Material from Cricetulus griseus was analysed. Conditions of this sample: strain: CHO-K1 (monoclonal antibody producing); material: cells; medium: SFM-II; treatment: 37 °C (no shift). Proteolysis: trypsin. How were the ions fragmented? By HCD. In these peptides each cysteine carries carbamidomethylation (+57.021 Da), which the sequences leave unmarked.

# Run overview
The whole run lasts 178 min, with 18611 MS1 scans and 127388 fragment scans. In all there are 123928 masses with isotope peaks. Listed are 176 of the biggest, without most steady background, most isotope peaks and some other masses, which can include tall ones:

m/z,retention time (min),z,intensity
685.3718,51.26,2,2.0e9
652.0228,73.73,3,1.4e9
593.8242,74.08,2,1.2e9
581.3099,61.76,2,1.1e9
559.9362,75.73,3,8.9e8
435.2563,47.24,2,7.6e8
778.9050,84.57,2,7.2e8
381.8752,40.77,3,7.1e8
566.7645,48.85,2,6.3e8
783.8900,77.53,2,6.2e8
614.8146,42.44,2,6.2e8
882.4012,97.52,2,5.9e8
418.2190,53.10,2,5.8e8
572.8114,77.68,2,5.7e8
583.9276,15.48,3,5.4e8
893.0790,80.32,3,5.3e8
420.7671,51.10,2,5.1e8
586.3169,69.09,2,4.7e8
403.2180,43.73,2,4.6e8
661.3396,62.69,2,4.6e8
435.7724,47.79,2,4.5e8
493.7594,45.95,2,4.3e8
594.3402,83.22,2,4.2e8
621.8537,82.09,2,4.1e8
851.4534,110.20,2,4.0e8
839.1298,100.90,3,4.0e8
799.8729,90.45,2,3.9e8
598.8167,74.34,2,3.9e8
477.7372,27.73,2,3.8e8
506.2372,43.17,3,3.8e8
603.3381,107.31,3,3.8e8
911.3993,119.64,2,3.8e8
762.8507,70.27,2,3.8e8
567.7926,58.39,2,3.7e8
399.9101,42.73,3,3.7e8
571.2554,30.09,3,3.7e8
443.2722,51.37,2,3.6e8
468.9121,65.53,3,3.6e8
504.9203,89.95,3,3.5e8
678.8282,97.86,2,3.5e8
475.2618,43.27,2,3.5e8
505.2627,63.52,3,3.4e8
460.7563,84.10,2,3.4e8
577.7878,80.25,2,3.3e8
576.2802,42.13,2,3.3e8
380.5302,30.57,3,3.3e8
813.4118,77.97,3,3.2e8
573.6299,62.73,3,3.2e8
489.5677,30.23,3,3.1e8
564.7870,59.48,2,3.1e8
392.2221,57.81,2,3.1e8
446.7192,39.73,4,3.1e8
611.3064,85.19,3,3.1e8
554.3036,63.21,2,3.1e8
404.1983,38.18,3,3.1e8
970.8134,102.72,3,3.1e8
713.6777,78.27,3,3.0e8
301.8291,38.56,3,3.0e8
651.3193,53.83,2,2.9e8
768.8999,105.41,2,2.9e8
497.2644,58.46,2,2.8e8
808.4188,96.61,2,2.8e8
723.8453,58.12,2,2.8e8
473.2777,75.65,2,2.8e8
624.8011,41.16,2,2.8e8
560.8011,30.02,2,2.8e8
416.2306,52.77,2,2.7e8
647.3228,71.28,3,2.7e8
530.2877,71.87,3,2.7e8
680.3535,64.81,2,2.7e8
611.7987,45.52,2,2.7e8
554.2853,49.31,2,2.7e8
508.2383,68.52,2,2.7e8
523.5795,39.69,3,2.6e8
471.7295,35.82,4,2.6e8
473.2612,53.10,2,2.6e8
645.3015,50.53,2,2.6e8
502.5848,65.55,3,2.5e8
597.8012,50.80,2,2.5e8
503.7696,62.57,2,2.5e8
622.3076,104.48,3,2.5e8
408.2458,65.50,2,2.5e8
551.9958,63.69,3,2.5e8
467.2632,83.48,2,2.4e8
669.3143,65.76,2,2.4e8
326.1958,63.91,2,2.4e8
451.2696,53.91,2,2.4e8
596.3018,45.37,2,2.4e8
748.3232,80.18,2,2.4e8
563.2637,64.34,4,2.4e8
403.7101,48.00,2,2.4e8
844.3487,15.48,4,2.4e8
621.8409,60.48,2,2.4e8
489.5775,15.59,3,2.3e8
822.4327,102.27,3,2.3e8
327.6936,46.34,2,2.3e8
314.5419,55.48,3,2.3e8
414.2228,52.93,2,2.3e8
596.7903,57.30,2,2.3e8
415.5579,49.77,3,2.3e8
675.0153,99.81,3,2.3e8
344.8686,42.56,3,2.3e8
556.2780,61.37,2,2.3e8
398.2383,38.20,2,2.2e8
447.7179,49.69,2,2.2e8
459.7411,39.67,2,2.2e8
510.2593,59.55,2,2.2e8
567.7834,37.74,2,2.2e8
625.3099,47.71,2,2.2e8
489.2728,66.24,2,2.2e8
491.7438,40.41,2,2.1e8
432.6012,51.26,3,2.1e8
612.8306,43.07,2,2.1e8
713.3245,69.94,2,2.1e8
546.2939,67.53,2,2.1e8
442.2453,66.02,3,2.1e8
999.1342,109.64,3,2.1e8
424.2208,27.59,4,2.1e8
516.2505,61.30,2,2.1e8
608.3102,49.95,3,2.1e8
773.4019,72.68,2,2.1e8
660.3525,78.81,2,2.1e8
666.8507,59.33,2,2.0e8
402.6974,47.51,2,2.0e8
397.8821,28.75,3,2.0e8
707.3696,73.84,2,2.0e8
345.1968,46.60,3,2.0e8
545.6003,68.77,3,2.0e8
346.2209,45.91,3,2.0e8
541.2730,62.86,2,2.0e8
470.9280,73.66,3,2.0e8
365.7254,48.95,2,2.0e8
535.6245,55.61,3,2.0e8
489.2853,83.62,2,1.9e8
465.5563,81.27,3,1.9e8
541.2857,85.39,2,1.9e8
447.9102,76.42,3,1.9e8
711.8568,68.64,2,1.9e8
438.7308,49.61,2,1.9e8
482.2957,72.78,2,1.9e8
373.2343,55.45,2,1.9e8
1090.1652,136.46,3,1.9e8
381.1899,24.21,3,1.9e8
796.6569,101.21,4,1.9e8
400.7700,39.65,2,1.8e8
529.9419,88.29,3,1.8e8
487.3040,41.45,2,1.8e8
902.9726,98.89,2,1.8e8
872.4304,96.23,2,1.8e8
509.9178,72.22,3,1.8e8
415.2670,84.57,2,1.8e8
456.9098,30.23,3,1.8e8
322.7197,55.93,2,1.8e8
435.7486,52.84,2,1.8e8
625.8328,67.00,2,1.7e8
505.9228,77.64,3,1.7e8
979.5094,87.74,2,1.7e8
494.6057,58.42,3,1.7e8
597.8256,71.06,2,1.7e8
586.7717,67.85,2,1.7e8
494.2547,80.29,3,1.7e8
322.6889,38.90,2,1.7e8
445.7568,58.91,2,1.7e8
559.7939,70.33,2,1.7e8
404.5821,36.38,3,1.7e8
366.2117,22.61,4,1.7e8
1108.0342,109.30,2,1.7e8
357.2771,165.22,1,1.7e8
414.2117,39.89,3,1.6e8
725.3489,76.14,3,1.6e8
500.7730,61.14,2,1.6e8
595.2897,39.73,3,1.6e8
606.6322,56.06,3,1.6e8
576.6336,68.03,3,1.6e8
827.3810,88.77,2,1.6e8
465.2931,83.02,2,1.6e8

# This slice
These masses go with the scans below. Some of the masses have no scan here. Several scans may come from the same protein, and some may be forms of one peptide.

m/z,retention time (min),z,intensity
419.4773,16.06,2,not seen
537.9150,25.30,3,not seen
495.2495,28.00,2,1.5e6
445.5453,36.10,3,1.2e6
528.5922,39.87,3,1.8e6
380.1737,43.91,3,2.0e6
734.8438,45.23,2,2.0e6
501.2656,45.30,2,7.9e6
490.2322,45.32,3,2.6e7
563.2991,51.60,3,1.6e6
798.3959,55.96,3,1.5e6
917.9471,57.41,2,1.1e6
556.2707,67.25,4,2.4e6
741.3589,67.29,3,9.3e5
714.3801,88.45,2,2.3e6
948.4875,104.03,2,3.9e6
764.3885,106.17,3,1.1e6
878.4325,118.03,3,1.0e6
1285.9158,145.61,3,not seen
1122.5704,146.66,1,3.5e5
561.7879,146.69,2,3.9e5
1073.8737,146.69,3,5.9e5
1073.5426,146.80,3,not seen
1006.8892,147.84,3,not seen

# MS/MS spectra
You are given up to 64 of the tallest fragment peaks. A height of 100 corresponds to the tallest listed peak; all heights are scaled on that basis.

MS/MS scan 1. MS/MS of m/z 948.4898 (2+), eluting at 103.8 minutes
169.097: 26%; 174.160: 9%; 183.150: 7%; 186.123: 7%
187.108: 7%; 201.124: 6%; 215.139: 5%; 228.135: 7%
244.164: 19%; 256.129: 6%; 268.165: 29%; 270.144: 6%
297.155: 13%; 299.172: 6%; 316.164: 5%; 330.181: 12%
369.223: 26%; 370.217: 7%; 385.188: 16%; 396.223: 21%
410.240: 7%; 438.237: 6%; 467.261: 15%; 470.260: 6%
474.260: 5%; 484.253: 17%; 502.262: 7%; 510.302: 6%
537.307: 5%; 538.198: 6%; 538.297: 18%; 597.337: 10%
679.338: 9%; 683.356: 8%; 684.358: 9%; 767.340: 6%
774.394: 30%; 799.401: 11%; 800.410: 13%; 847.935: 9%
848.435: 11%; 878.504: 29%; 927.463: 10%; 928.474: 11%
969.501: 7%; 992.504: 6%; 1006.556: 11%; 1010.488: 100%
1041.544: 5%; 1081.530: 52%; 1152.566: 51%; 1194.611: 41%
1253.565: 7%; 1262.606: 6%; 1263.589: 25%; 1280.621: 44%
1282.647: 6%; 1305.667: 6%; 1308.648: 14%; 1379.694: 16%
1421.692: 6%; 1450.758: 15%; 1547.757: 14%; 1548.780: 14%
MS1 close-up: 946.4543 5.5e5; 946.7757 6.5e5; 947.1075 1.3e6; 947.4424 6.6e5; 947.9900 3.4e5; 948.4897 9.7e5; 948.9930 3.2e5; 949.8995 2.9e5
Peptide candidates:
1. ISFPAVQAAPSFSNSFPK isolated at M+1 - 90%
Marked peaks: internal-PA = 169.10, b2 = 201.12, internal-VQ = 228.14, y2 = 244.16, internal-APS = 256.13, internal-PAV = 268.17, internal-AVQ = 299.17, internal-FPA = 316.16, b3-H2O = 330.18, internal-PAVQ = 396.22, internal-PAVQA = 467.26, internal-PAVQAA = 538.30, b6-H2O = 597.34, y6 = 679.34, y15++ = 774.39, y16++ = 847.94, y16++ isotope = 848.44, y9 = 1010.49, y10 = 1081.53, y11 = 1152.57, y12-H2O = 1262.61, y12-NH3 = 1263.59, y12 = 1280.62, y13 = 1379.69, y15 = 1547.76

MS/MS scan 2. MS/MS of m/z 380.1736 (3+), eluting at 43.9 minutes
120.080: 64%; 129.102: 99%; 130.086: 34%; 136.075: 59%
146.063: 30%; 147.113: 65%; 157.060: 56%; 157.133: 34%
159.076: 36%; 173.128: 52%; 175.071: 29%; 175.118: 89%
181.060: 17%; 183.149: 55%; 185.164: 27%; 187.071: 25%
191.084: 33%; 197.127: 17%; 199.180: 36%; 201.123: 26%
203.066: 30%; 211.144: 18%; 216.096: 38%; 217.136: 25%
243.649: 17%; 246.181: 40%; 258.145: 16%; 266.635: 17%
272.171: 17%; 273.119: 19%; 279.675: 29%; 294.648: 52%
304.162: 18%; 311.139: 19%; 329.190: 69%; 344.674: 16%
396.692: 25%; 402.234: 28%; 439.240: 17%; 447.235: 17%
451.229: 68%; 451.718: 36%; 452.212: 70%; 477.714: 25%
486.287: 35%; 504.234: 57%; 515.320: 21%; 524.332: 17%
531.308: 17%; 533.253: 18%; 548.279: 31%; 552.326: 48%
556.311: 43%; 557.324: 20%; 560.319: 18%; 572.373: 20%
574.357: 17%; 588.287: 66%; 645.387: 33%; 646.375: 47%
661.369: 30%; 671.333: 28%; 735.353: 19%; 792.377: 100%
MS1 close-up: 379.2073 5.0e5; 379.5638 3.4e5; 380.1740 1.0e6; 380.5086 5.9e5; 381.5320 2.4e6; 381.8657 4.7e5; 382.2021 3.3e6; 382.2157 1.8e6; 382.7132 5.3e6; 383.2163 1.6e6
Peptide candidates:
1. MSQGFHFER - 99%
Marked peaks: imm. F = 120.08, y1 = 175.12, a2 = 191.08, internal-SQG = 273.12, y4++ = 294.65, y2 = 304.16, y6++ = 396.69, y3 = 451.23, y7-H2O++ = 451.72, y7-NH3++ = 452.21, y8++ = 504.23, y4 = 588.29, y5 = 735.35, y6 = 792.38

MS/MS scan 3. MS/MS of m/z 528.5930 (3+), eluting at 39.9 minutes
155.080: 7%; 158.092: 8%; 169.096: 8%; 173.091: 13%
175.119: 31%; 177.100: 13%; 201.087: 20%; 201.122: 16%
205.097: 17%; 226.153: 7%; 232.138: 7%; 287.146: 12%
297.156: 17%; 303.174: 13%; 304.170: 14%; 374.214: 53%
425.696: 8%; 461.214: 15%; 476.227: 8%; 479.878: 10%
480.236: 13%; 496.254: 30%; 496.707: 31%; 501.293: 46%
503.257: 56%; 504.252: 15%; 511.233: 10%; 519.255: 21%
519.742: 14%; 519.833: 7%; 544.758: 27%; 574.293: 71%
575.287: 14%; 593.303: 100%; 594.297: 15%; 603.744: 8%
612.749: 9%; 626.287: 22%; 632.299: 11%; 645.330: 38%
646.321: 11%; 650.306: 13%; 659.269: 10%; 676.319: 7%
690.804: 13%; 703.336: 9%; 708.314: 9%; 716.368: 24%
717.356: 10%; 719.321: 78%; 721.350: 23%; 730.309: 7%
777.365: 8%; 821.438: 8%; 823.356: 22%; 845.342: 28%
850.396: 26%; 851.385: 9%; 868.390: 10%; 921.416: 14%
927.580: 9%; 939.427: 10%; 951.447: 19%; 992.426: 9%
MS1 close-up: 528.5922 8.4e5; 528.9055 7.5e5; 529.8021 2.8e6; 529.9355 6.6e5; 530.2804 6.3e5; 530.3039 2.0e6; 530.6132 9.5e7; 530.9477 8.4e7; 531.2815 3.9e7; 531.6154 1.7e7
Peptide candidates:
1. EPKPESAEAAAEAAGR - 99%
Marked peaks: y1-NH3 = 158.09, b3-H2O++ = 169.10, y1 = 175.12, y2 = 232.14, y3 = 303.17, y4 = 374.21, b8-H2O++ = 425.70, b9-H2O++ = 461.21, y5 = 503.26, y6 = 574.29, b13-H2O++ = 632.30, y7 = 645.33, b6-H2O = 650.31, y8 = 716.37, b7-H2O = 721.35, b8-H2O = 850.40, b8-NH3 = 851.39, b9 = 939.43

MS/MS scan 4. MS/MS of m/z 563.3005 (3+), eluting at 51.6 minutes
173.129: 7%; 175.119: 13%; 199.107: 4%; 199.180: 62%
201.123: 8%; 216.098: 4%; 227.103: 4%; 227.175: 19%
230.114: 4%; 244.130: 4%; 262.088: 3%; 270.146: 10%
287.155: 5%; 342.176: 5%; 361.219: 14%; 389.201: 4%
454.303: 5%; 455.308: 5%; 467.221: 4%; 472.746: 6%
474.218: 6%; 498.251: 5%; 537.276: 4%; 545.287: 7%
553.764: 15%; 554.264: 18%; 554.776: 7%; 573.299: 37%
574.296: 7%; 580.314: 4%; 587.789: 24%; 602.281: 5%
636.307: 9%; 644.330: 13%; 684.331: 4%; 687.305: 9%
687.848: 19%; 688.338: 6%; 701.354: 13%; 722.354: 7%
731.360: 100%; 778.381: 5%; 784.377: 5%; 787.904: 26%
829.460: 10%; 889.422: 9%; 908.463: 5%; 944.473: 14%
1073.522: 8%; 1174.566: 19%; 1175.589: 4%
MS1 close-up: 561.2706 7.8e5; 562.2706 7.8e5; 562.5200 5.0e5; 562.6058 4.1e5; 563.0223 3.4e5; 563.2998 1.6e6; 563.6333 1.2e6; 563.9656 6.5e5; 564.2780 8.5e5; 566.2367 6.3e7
Peptide candidates:
1. LLSSITEDKQPDSVR - 99%
Marked peaks: internal-LS-CO = 173.13, y1 = 175.12, a2 = 199.18, internal-LS = 201.12, b2 = 227.18, y4-NH3++ = 230.11, internal-DK = 244.13, y5++ = 287.16, y6-H2O++ = 342.18, y3 = 361.22, internal-SSIT = 389.20, y8++ = 472.75, internal-TEDK = 474.22, y5 = 573.30, y10++ = 587.79, y11++ = 644.33, y6-NH3 = 684.33, y12++ = 687.85, y6 = 701.35, y13-H2O++ = 722.35, y13++ = 731.36, y14++ = 787.90, y7 = 829.46, y8 = 944.47, y9 = 1073.52, y10 = 1174.57

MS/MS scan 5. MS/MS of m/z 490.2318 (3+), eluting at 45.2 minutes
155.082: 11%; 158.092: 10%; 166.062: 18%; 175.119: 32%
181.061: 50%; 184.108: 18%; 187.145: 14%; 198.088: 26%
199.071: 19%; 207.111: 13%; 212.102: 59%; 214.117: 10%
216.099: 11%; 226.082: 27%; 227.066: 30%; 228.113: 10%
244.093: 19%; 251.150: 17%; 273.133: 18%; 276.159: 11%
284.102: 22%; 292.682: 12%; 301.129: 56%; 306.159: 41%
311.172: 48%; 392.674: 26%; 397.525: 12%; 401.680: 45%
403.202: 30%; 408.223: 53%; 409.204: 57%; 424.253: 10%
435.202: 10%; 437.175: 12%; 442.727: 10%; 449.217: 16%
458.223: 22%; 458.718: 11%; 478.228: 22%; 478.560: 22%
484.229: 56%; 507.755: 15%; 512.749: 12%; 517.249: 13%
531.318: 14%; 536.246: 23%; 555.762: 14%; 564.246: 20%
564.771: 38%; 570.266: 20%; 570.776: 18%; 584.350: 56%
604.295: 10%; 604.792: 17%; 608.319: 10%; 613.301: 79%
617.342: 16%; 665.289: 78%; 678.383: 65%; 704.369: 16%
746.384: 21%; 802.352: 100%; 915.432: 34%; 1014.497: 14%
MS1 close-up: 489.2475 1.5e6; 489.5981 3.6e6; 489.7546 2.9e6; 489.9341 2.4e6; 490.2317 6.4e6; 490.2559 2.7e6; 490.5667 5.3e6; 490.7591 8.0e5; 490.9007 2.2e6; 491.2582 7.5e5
Peptide candidates:
1. QDPNVLHTEEMR - 99%
Marked peaks: y1-NH3 = 158.09, y1 = 175.12, internal-PN-CO = 184.11, internal-PN = 212.10, internal-NV = 214.12, a2 = 216.10, b2-H2O = 226.08, b2-NH3 = 227.07, b2 = 244.09, internal-LH = 251.15, y2 = 306.16, internal-PNV = 311.17, y6-H2O++ = 392.67, y6++ = 401.68, y10+++ = 409.20, internal-PNVL = 424.25, y3 = 435.20, b4-H2O = 437.18, y7-H2O++ = 449.22, y7++ = 458.22, precursor-H2O+++ = 484.23, y8++ = 507.76, b5-H2O = 536.25, y9-H2O++ = 555.76, y4 = 564.25, y9++ = 564.77, y10-H2O++ = 604.30, y10-NH3++ = 604.79, y10++ = 613.30, y5 = 665.29, y6 = 802.35, y7 = 915.43, y8 = 1014.50

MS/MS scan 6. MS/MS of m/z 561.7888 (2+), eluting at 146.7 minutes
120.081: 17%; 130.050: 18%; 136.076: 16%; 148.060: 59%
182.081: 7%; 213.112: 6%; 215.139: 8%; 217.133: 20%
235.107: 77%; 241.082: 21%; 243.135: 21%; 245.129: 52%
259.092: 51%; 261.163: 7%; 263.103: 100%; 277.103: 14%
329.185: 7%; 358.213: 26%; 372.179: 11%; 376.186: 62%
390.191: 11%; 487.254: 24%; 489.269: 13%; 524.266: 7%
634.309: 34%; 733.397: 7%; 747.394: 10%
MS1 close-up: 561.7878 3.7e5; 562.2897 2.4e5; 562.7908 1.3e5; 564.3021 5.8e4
Peptide candidates:
1. DFLLPFLEE - 99%
Marked peaks: imm. F = 120.08, y1-H2O = 130.05, y1 = 148.06, internal-LE-CO = 215.14, internal-PF-CO = 217.13, a2 = 235.11, internal-LE = 243.14, internal-PF = 245.13, y2-H2O = 259.09, b2 = 263.10, y2 = 277.10, internal-LPF = 358.21, y3-H2O = 372.18, b3 = 376.19, y3 = 390.19, internal-PFLE = 487.25, b4 = 489.27, y5 = 634.31, b6 = 733.40, y6 = 747.39

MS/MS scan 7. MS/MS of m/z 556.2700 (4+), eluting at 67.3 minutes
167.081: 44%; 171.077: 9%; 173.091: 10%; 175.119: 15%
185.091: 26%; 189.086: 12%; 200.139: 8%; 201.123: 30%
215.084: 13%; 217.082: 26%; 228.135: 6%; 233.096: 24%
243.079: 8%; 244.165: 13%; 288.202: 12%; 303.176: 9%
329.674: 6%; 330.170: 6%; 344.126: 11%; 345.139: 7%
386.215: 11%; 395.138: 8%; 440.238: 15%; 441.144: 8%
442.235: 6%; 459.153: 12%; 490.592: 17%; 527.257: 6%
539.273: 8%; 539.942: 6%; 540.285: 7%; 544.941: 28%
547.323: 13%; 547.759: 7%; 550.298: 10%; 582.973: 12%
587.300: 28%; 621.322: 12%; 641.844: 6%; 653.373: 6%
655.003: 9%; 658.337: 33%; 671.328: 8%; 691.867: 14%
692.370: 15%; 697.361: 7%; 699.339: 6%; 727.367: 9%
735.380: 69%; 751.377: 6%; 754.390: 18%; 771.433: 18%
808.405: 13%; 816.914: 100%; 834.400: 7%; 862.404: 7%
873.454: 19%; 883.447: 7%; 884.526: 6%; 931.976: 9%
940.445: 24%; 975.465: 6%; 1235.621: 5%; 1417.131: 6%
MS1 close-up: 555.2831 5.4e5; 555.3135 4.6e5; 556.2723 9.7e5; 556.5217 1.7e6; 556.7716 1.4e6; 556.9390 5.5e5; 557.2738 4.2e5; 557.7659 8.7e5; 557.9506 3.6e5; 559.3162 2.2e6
Peptide candidates:
1. EMTDIYSTREPQLAFHQR - 99%
Marked peaks: internal-ST-H2O = 171.08, y1 = 175.12, internal-ST = 189.09, internal-TD = 217.08, a2 = 233.10, b2-H2O = 243.08, y2 = 303.18, y5++ = 329.67, b3-H2O = 344.13, y6++ = 386.22, y3 = 440.24, b4-H2O = 459.15, y12+++ = 490.59, y13+++ = 544.94, y4 = 587.30, y5 = 658.34, y11++ = 691.87, y11++ isotope = 692.37, y12++ = 735.38, y6-NH3 = 754.39, y6 = 771.43, y13-NH3++ = 808.41, y13++ = 816.91, y14++ = 873.45

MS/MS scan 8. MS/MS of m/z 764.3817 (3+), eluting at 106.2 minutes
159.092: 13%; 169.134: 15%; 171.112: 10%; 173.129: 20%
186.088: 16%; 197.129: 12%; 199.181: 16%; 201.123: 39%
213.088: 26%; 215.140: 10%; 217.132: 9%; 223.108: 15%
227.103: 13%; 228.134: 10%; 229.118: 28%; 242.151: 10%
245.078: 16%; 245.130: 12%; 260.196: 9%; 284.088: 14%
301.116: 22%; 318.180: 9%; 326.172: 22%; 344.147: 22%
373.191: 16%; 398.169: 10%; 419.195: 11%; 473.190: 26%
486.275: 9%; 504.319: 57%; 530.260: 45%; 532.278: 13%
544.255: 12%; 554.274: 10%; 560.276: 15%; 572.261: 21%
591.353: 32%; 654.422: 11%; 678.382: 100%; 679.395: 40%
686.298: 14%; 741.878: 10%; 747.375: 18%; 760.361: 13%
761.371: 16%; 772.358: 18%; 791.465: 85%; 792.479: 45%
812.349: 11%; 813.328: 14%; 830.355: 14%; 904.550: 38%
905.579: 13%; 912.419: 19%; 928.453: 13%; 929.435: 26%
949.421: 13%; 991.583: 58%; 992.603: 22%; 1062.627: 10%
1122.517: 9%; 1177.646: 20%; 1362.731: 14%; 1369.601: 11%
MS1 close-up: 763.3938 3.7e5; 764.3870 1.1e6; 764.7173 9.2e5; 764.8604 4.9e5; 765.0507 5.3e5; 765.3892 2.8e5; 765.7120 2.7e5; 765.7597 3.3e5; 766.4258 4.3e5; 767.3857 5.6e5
Peptide candidates:
1. VEDEVNSGVGQDASLLSSPFIK - 99%
Marked peaks: internal-GQ = 186.09, a2 = 201.12, internal-PF-CO = 217.13, b2 = 229.12, internal-ED = 245.08, internal-PF = 245.13, y2 = 260.20, internal-GQD = 301.12, b3 = 344.15, internal-SSPF = 419.20, b4 = 473.19, y4 = 504.32, b5 = 572.26, y5 = 591.35, y6 = 678.38, b6 = 686.30, y7 = 791.47, b8-H2O = 812.35, b8-NH3 = 813.33, b8 = 830.36, y8 = 904.55, b9 = 929.44, y9 = 991.58, y10 = 1062.63, y11 = 1177.65, y13 = 1362.73, b14-H2O = 1369.60

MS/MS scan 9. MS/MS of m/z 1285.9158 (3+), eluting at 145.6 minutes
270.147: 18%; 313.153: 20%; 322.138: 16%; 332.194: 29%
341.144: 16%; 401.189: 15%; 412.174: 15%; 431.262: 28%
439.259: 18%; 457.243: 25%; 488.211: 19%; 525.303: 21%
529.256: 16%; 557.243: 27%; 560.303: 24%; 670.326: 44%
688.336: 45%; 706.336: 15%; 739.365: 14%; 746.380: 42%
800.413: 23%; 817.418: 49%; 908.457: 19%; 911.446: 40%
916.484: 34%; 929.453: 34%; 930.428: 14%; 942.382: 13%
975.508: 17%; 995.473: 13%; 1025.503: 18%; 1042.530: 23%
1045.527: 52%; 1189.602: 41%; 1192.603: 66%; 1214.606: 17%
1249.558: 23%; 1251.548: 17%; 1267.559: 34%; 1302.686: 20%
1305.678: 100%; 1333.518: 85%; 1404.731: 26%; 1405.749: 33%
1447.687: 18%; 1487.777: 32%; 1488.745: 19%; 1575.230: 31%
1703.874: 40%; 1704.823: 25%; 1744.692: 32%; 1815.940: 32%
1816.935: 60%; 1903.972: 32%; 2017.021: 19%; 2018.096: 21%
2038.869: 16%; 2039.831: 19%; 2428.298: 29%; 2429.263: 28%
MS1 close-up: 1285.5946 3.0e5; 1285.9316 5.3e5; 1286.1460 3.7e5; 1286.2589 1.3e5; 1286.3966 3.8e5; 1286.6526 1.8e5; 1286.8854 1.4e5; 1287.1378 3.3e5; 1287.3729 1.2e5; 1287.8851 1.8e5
Peptide candidates:
1. SLSMSSLPGLEDWEDEFDPEN[Deamidated]AVLFEVAWEVANK isolated at M+1 - 50%
2. SLSMSSLPGLEDWEDEFDPENAVLFEVAWEVANK isolated at M+2 - 40%
Marked peaks for the first candidate: b3-H2O = 270.15, y3 = 332.19, b4-H2O = 401.19, y4 = 431.26, b5-H2O = 488.21, y5 = 560.30, b7-H2O = 688.34, b7 = 706.34, y6 = 746.38, y7 = 817.42, y8 = 916.48, y9 = 1045.53, y10 = 1192.60, y11 = 1305.68, y12 = 1404.73, y27++ = 1575.23, y16 = 1816.94, b18 = 2038.87

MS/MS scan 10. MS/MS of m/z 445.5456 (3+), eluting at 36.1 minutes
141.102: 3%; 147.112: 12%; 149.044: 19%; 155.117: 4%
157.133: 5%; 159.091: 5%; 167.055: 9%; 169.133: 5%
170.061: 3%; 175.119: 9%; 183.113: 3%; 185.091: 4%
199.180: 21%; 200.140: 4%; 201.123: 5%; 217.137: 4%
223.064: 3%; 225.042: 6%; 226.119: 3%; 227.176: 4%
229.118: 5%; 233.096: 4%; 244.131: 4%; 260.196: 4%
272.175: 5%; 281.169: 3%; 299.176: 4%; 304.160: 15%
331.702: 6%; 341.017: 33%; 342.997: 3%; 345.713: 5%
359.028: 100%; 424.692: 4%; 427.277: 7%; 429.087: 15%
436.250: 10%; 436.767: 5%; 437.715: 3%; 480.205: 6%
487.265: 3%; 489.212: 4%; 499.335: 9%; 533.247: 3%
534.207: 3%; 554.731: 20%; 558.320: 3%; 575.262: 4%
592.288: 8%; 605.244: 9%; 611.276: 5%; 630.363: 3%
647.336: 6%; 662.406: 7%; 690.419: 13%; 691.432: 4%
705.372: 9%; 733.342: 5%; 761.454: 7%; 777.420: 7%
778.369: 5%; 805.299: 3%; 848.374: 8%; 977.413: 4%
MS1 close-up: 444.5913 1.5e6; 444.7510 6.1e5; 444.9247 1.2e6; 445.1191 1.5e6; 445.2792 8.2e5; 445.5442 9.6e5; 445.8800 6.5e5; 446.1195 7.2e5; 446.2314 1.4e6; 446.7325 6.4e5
Peptide candidates:
1. LIMEDKADDER - 99%
Marked peaks: y1 = 175.12, a2 = 199.18, b2 = 227.18, y2 = 304.16, y7++ = 424.69, y8-H2O++ = 480.21, b4 = 487.27, y8++ = 489.21, y4 = 534.21, y9++ = 554.73, y5 = 605.24, y10++ = 611.28, y6 = 733.34, y7 = 848.37, y8 = 977.41

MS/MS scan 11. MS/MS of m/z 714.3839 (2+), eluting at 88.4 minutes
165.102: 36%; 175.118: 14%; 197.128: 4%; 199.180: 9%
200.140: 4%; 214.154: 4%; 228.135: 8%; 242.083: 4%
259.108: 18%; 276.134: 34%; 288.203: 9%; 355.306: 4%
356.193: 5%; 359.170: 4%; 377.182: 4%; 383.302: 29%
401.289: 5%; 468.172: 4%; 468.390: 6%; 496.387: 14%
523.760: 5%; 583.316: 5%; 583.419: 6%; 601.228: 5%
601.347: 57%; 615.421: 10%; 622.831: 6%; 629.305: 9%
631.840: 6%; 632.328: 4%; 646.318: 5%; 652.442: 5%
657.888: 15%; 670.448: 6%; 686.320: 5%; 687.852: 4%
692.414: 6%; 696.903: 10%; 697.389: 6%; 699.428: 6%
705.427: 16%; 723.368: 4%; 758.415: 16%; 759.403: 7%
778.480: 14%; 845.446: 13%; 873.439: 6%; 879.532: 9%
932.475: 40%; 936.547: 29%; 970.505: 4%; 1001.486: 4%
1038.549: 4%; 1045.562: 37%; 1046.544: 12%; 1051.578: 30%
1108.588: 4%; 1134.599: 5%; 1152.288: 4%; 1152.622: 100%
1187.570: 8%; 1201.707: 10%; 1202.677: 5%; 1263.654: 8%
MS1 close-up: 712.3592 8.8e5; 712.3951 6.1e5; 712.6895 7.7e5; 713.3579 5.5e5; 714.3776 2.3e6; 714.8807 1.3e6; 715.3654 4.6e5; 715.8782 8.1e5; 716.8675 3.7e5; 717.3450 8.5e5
Peptide candidates:
1. FQTDGTYTLIIR - 90%
Marked peaks: y1 = 175.12, b2-NH3 = 259.11, b2 = 276.13, y2 = 288.20, b3-H2O = 359.17, b3 = 377.18, y3 = 401.29, y5 = 615.42, y11-H2O++ = 631.84, y11-NH3++ = 632.33, y6 = 778.48, y7 = 879.53, y8 = 936.55, y9 = 1051.58, y10-H2O = 1134.60, y10 = 1152.62, y11-NH3 = 1263.65

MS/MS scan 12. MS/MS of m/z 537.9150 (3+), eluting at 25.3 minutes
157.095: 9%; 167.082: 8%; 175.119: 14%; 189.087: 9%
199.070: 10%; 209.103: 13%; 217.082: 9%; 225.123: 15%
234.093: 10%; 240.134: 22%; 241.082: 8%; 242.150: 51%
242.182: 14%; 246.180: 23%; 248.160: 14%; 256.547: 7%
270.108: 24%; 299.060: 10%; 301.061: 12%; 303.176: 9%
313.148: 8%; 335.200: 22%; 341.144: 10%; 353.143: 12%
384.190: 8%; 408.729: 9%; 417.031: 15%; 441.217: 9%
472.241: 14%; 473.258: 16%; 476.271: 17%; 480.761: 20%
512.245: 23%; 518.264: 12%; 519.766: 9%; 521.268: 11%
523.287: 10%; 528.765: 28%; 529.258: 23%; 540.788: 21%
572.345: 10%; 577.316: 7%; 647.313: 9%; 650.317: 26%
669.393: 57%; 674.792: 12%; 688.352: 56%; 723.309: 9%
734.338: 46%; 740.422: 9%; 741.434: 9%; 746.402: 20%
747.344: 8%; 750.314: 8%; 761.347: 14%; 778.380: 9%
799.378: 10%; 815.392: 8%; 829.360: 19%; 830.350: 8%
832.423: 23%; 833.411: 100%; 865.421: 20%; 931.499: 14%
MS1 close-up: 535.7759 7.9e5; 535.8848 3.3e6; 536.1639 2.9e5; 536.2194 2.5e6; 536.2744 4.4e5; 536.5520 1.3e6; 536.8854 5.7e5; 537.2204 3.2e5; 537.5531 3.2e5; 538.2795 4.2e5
Peptide candidates:
1. LKSECESQECITK - 90%
Marked peaks: b2 = 242.18, y2 = 248.16, y4 = 521.27, y5 = 650.32, b6 = 747.34, y6-NH3 = 761.35, y6 = 778.38, y7 = 865.42

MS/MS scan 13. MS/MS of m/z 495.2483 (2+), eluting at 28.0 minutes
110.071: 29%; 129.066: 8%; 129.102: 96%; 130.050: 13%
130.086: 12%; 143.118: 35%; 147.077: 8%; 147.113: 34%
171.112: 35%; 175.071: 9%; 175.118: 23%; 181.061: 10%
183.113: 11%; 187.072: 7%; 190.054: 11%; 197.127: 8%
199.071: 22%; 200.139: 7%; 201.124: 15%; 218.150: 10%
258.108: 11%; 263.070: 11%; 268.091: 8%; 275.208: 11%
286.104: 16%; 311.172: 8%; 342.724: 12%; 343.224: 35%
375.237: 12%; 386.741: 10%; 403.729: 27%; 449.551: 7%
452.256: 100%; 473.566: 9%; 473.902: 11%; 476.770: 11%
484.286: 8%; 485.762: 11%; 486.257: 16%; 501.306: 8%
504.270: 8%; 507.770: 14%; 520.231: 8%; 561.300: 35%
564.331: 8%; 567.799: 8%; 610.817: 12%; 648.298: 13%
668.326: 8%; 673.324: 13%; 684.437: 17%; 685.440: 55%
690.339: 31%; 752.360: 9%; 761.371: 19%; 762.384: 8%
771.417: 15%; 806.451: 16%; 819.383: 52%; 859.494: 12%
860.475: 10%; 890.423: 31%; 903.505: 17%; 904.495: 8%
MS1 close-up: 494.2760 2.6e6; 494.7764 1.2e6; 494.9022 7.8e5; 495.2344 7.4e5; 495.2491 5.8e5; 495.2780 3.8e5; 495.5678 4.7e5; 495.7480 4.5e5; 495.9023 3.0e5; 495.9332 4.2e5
Peptide candidates:
1. VAEEGESIR - 99%
Marked peaks: a2 = 143.12, b2 = 171.11, y1 = 175.12, y3 = 375.24, y4 = 504.27, y5 = 561.30, y6-NH3 = 673.32, y6 = 690.34, y7 = 819.38, y8 = 890.42

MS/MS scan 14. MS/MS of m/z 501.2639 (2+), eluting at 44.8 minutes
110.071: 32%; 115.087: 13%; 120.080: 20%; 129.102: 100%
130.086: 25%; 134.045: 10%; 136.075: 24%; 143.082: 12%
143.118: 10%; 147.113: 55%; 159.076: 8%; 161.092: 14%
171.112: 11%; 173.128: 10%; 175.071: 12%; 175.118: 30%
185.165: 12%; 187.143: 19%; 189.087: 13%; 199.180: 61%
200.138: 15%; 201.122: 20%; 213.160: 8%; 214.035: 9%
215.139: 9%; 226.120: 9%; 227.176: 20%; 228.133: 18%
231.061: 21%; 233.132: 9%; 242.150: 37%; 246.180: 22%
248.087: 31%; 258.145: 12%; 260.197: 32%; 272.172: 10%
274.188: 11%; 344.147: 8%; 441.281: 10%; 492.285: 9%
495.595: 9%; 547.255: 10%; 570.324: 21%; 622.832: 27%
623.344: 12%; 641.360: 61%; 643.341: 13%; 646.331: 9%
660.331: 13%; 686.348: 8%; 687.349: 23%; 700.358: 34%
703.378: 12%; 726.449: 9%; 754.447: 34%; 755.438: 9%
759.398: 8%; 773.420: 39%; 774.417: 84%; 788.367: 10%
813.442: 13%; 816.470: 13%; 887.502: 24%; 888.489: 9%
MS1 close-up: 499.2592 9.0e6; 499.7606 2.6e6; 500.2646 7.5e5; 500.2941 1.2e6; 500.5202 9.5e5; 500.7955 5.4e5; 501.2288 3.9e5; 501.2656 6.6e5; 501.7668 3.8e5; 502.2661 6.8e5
Peptide candidates:
1. KGAAIEALND - 99%
Marked peaks: y1 = 134.05, y2-NH3 = 231.06, y2 = 248.09, y3-NH3 = 344.15, b5 = 441.28, b6 = 570.32, b7-H2O = 623.34, b7 = 641.36, a8 = 726.45, b8 = 754.45

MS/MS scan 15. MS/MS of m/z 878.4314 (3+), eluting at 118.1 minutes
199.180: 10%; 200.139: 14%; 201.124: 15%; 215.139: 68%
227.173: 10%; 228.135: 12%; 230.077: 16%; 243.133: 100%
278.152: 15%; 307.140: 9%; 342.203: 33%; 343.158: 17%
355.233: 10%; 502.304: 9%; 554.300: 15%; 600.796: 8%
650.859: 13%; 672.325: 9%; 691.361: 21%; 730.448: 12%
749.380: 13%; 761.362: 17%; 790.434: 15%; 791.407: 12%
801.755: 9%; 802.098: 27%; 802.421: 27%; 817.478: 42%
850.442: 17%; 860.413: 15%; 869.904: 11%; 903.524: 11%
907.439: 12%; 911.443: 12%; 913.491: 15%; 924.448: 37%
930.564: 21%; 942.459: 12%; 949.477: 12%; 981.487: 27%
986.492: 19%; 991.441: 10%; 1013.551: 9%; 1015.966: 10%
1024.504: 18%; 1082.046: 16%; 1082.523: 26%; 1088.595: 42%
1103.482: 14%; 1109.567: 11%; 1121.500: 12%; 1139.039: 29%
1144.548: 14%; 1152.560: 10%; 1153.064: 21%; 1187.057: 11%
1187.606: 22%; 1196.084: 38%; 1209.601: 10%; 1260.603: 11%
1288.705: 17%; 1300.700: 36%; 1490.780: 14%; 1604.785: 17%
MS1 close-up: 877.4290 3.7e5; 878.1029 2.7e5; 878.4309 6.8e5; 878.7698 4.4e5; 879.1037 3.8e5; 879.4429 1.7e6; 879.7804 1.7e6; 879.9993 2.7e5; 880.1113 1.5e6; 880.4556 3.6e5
Peptide candidates:
1. IELNDSIN[Deamidated]ENSDTVGQIVHYIMK - 30%
2. IELNDSINEN[Deamidated]SDTVGQIVHYIMK - 30%
3. IELNDSINENSDTVGQIVHYIMK isolated at M+1 - 20%
4. IELN[Deamidated]DSINENSDTVGQIVHYIMK - 10%
Marked peaks for the first candidate: a2 = 215.14, b2 = 243.13, y2 = 278.15, y4 = 554.30, b6 = 672.33, y5 = 691.36, y6 = 790.43, y7 = 903.52, y17++ = 981.49, y19++ = 1082.52, y9 = 1088.60, y21-H2O++ = 1187.06, y21++ = 1196.08, y22++ = 1260.60, y11 = 1288.71, y13 = 1490.78, y14 = 1604.79

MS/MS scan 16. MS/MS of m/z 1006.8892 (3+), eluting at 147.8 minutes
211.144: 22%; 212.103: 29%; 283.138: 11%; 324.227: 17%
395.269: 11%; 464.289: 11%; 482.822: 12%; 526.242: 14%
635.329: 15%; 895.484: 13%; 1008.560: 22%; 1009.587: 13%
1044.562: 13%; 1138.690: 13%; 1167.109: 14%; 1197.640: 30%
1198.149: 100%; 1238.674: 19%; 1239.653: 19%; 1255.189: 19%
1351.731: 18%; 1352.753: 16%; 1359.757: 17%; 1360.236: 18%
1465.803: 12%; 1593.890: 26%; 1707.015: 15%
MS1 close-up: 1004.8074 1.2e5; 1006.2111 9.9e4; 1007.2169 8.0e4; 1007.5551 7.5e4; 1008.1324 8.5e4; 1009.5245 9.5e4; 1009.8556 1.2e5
Peptide candidates:
1. AASAPLLPEVEAYLQ[Deamidated]LLMVIFLMNSKR - 60%
2. AASAPLLPEVEAYLQLLMVIFLMNSKR isolated at M+1 - 5%
Marked peaks for the first candidate: internal-PL = 211.14, b3-H2O = 212.10, b4-H2O = 283.14, internal-PLL = 324.23, internal-APLL = 395.27, y5 = 635.33, y7 = 895.48, y8 = 1008.56, y20++ = 1198.15, y10 = 1238.67, y23++ = 1359.76, y26-NH3++ = 1465.80, y13 = 1593.89

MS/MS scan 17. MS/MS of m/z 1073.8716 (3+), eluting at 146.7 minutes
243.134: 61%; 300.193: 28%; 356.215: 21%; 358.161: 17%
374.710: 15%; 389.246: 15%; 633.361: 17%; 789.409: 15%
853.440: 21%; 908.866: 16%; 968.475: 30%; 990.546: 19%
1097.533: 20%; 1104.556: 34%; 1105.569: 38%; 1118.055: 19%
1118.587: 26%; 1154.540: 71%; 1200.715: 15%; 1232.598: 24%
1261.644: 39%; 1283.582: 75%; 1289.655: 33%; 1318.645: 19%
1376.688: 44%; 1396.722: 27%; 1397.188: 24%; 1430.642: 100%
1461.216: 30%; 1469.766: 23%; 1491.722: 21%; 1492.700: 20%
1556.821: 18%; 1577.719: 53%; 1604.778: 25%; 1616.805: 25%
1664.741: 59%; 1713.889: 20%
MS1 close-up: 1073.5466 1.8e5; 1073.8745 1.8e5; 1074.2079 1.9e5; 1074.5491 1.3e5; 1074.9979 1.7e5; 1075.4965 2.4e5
Peptide candidates:
1. SVIEDVIN[Deamidated]DVRDIFLDDGVDEQVLMELK - 45%
2. SVIEDVINDVRDIFLDDGVDEQ[Deamidated]VLMELK - 20%
Marked peaks for the first candidate: b3 = 300.19, y3 = 389.25, y5 = 633.36, b8-H2O = 853.44, b9-H2O = 968.48, y9 = 1104.56, y9 isotope = 1105.57, y21++ = 1232.60, b13 = 1469.77, b14 = 1616.81

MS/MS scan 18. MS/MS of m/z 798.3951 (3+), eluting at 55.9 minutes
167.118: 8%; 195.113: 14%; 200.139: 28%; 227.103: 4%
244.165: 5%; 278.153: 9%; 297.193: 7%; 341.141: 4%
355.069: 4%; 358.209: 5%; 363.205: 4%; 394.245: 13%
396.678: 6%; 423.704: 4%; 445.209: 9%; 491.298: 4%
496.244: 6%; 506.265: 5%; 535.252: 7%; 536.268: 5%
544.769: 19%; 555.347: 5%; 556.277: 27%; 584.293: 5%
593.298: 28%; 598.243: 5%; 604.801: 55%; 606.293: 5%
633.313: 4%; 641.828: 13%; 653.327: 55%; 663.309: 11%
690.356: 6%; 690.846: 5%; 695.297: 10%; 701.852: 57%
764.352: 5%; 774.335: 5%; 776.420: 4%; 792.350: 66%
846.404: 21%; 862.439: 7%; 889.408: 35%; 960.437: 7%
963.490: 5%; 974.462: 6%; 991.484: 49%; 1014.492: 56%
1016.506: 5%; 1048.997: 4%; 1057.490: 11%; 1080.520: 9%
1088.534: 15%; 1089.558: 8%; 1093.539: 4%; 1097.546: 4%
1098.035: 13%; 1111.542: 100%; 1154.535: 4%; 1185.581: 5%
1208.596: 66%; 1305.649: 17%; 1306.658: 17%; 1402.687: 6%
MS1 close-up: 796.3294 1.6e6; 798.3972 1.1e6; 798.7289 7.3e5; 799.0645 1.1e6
Peptide candidates:
1. AKPPPGGEQEPPPPPAPQDVEMK - 99%
Marked peaks: internal-PP-CO = 167.12, internal-PP = 195.11, b2 = 200.14, internal-EP = 227.10, y2 = 278.15, b3 = 297.19, b4 = 394.25, y7++ = 423.70, b5 = 491.30, b10++ = 496.24, y4 = 506.27, internal-PPPGGE = 535.25, b11++ = 544.77, y10++ = 556.28, b12-H2O++ = 584.29, b12++ = 593.30, internal-PGGEQE = 598.24, y11++ = 604.80, b13-NH3++ = 633.31, b13++ = 641.83, y12++ = 653.33, b14++ = 690.36, y13++ = 701.85, y7 = 846.40, b9 = 862.44, a10 = 963.49, b10-NH3 = 974.46, b10 = 991.48, y9 = 1014.49, y20++ = 1049.00, b11 = 1088.53, y10-H2O = 1093.54, y10 = 1111.54, b12 = 1185.58, y11 = 1208.60, y12 = 1305.65, y12 isotope = 1306.66, y13 = 1402.69

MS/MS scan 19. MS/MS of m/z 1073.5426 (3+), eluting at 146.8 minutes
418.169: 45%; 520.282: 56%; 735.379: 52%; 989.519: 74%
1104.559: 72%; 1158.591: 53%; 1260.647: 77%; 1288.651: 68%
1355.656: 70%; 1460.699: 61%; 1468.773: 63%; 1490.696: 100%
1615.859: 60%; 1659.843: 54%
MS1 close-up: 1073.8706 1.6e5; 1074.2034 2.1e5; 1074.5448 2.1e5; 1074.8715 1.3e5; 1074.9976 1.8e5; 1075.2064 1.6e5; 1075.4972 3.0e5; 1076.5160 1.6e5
Peptide candidates:
1. SVIEDVINDVRDIFLDDGVDEQVLMELK - 90%
Marked peaks: y4 = 520.28, y8 = 989.52, y9 = 1104.56, y11 = 1260.65, y22++ = 1288.65, b12 = 1355.66, b13 = 1468.77, y13 = 1490.70, b14 = 1615.86

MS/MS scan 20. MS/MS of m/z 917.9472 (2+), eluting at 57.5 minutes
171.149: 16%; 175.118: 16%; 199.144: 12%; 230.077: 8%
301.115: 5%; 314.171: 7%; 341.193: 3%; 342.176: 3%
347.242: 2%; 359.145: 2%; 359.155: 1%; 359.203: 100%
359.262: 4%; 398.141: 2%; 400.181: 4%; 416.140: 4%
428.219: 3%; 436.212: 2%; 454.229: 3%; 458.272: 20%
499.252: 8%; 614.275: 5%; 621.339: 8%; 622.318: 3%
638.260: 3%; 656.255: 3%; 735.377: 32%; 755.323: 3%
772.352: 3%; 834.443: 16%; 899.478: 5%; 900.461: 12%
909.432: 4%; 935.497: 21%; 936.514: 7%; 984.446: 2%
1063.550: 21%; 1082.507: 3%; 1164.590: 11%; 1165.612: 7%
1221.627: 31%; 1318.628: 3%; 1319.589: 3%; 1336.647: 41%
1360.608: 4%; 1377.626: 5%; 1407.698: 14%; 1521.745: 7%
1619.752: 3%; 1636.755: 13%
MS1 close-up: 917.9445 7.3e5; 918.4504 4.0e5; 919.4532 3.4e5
Peptide candidates: none found

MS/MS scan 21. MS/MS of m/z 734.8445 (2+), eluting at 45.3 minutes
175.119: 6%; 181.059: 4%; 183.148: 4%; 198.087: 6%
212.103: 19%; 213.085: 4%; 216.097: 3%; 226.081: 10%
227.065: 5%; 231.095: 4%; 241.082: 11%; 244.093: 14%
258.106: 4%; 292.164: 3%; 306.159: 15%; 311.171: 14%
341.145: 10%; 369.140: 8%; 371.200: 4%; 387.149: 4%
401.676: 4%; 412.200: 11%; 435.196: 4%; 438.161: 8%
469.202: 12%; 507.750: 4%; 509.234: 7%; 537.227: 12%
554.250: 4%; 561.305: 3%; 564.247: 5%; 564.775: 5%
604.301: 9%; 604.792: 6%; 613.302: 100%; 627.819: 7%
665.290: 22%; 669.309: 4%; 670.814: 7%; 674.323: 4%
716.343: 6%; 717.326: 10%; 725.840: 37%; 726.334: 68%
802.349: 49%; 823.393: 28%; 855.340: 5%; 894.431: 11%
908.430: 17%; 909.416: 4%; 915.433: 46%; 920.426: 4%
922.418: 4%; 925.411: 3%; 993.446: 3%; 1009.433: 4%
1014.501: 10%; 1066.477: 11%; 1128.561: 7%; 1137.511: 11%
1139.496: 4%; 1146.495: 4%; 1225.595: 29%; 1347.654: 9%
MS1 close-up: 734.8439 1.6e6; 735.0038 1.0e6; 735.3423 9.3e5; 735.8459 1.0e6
Same neutral mass as scan 5, in a different charge state and at about the same time. Recurring here: that scan's y5, y6, y6++, y7, y8, y8++, y9++ and y10++.
Peptide candidates:
1. QDPNVLHTEEMR - 99%
Marked peaks: y1 = 175.12, internal-PN = 212.10, internal-DP = 213.09, a2 = 216.10, b2-H2O = 226.08, b2-NH3 = 227.07, internal-TE = 231.10, b2 = 244.09, y2 = 306.16, internal-PNV = 311.17, b3 = 341.15, y6++ = 401.68, y3 = 435.20, b4-NH3 = 438.16, y8++ = 507.75, b9-NH3++ = 509.23, b5-NH3 = 537.23, b5 = 554.25, y4 = 564.25, y9++ = 564.78, y10-H2O++ = 604.30, y10-NH3++ = 604.79, y10++ = 613.30, y5 = 665.29, y11++ = 670.81, precursor-H2O++ = 725.84, precursor-NH3++ = 726.33, y6 = 802.35, y7 = 915.43, y8 = 1014.50, b10-NH3 = 1146.50, y10 = 1225.60
Another precursor seems to contribute: EEQPGADQPLAGDAPPEEHSK [z=3] - y3 = 371.20, b3 = 387.15, y7 = 823.39, b8 = 855.34, y8 = 894.43, y10 = 1066.48, y11 = 1137.51, y13 = 1347.65

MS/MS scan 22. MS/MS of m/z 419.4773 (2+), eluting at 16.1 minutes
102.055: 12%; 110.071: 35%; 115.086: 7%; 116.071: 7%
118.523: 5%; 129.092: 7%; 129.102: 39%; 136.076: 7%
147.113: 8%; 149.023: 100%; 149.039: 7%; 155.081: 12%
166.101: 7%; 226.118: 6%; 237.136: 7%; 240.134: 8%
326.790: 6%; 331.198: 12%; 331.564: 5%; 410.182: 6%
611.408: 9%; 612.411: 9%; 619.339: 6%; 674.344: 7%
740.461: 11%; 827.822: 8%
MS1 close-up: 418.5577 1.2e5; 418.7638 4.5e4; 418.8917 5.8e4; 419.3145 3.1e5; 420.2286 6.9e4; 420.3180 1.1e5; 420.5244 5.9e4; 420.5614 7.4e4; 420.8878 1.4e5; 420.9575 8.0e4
Peptide candidates: unassigned

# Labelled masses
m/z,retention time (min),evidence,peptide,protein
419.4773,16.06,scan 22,no label,-
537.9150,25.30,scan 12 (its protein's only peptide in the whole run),LKSECESQECITK,Lancl2 (rests on one peptide)
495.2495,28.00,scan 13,VAEEGESIR,Eif4g3
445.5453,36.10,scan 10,LIMEDKADDER,Eif4g3
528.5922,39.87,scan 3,EPKPESAEAAAEAAGR,Ddx51
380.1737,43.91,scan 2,MSQGFHFER,Eif4g3
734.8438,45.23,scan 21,QDPNVLHTEEMR,St13
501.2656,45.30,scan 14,KGAAIEALND,St13
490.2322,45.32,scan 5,QDPNVLHTEEMR,St13
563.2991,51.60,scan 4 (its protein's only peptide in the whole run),LLSSITEDKQPDSVR,Adat1 (rests on one peptide)
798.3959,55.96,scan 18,AKPPPGGEQEPPPPPAPQDVEMK,26S proteasome non-ATPase regulatory subunit 3 (A0A9J7G9V4)
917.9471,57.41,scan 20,no label,-
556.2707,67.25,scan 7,EMTDIYSTREPQLAFHQR,26S proteasome non-ATPase regulatory subunit 3 (A0A9J7G9V4)
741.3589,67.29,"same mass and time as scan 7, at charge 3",EMTDIYSTREPQLAFHQR,26S proteasome non-ATPase regulatory subunit 3 (A0A9J7G9V4)
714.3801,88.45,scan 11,FQTDGTYTLIIR,26S proteasome non-ATPase regulatory subunit 3 (A0A9J7G9V4)
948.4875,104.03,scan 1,ISFPAVQAAPSFSNSFPK isolated at M+1,Wars1
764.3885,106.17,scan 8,VEDEVNSGVGQDASLLSSPFIK,SLC35A4 upstream open reading frame protein (A0A9J7FHC2)
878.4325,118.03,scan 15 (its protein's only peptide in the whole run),IELNDSIN[Deamidated]ENSDTVGQIVHYIMK (modification uncertain),RELT-like protein 1 isoform X4 (A0A9J7J865) (rests on one peptide)
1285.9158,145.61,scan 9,SLSMSSLPGLEDWEDEFDPEN[Deamidated]AVLFEVAWEVANK isolated at M+1 (uncertain),Gys1
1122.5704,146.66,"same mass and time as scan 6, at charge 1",DFLLPFLEE,26S proteasome non-ATPase regulatory subunit 3 (A0A9J7G9V4)
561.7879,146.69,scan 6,DFLLPFLEE,26S proteasome non-ATPase regulatory subunit 3 (A0A9J7G9V4)
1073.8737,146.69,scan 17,SVIEDVIN[Deamidated]DVRDIFLDDGVDEQVLMELK (only a guess),"Stonin-2 (G3HA77), if the peptide is right"
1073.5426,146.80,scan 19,SVIEDVINDVRDIFLDDGVDEQVLMELK,Stonin-2 (G3HA77)
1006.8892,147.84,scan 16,AASAPLLPEVEAYLQ[Deamidated]LLMVIFLMNSKR (uncertain),"26S proteasome non-ATPase regulatory subunit 3 (A0A9J7G9V4), if the peptide is right"

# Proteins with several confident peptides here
- Scans 2, 10 and 13: 3 peptides of Eukaryotic translation initiation factor 4 gamma 3 isoform X1 (Eif4g3, A0A9J7GP77). These scans cover residues 494-502, 591-599 and 1475-1485 of its 1627 residues.
- Scans 5, 14 and 21: 2 peptides of Hsc70-interacting protein (St13, A0A8C2MK02). These scans cover residues 18-29 and 117-126 of its 368 residues.
- Scans 6, 7, 11 and 18: 4 peptides of 26S proteasome non-ATPase regulatory subunit 3 (LOC100759692, A0A9J7G9V4). These scans cover residues 15-37, 126-134, 383-394 and 459-476 of its 531 residues. Scan 16 may belong here too.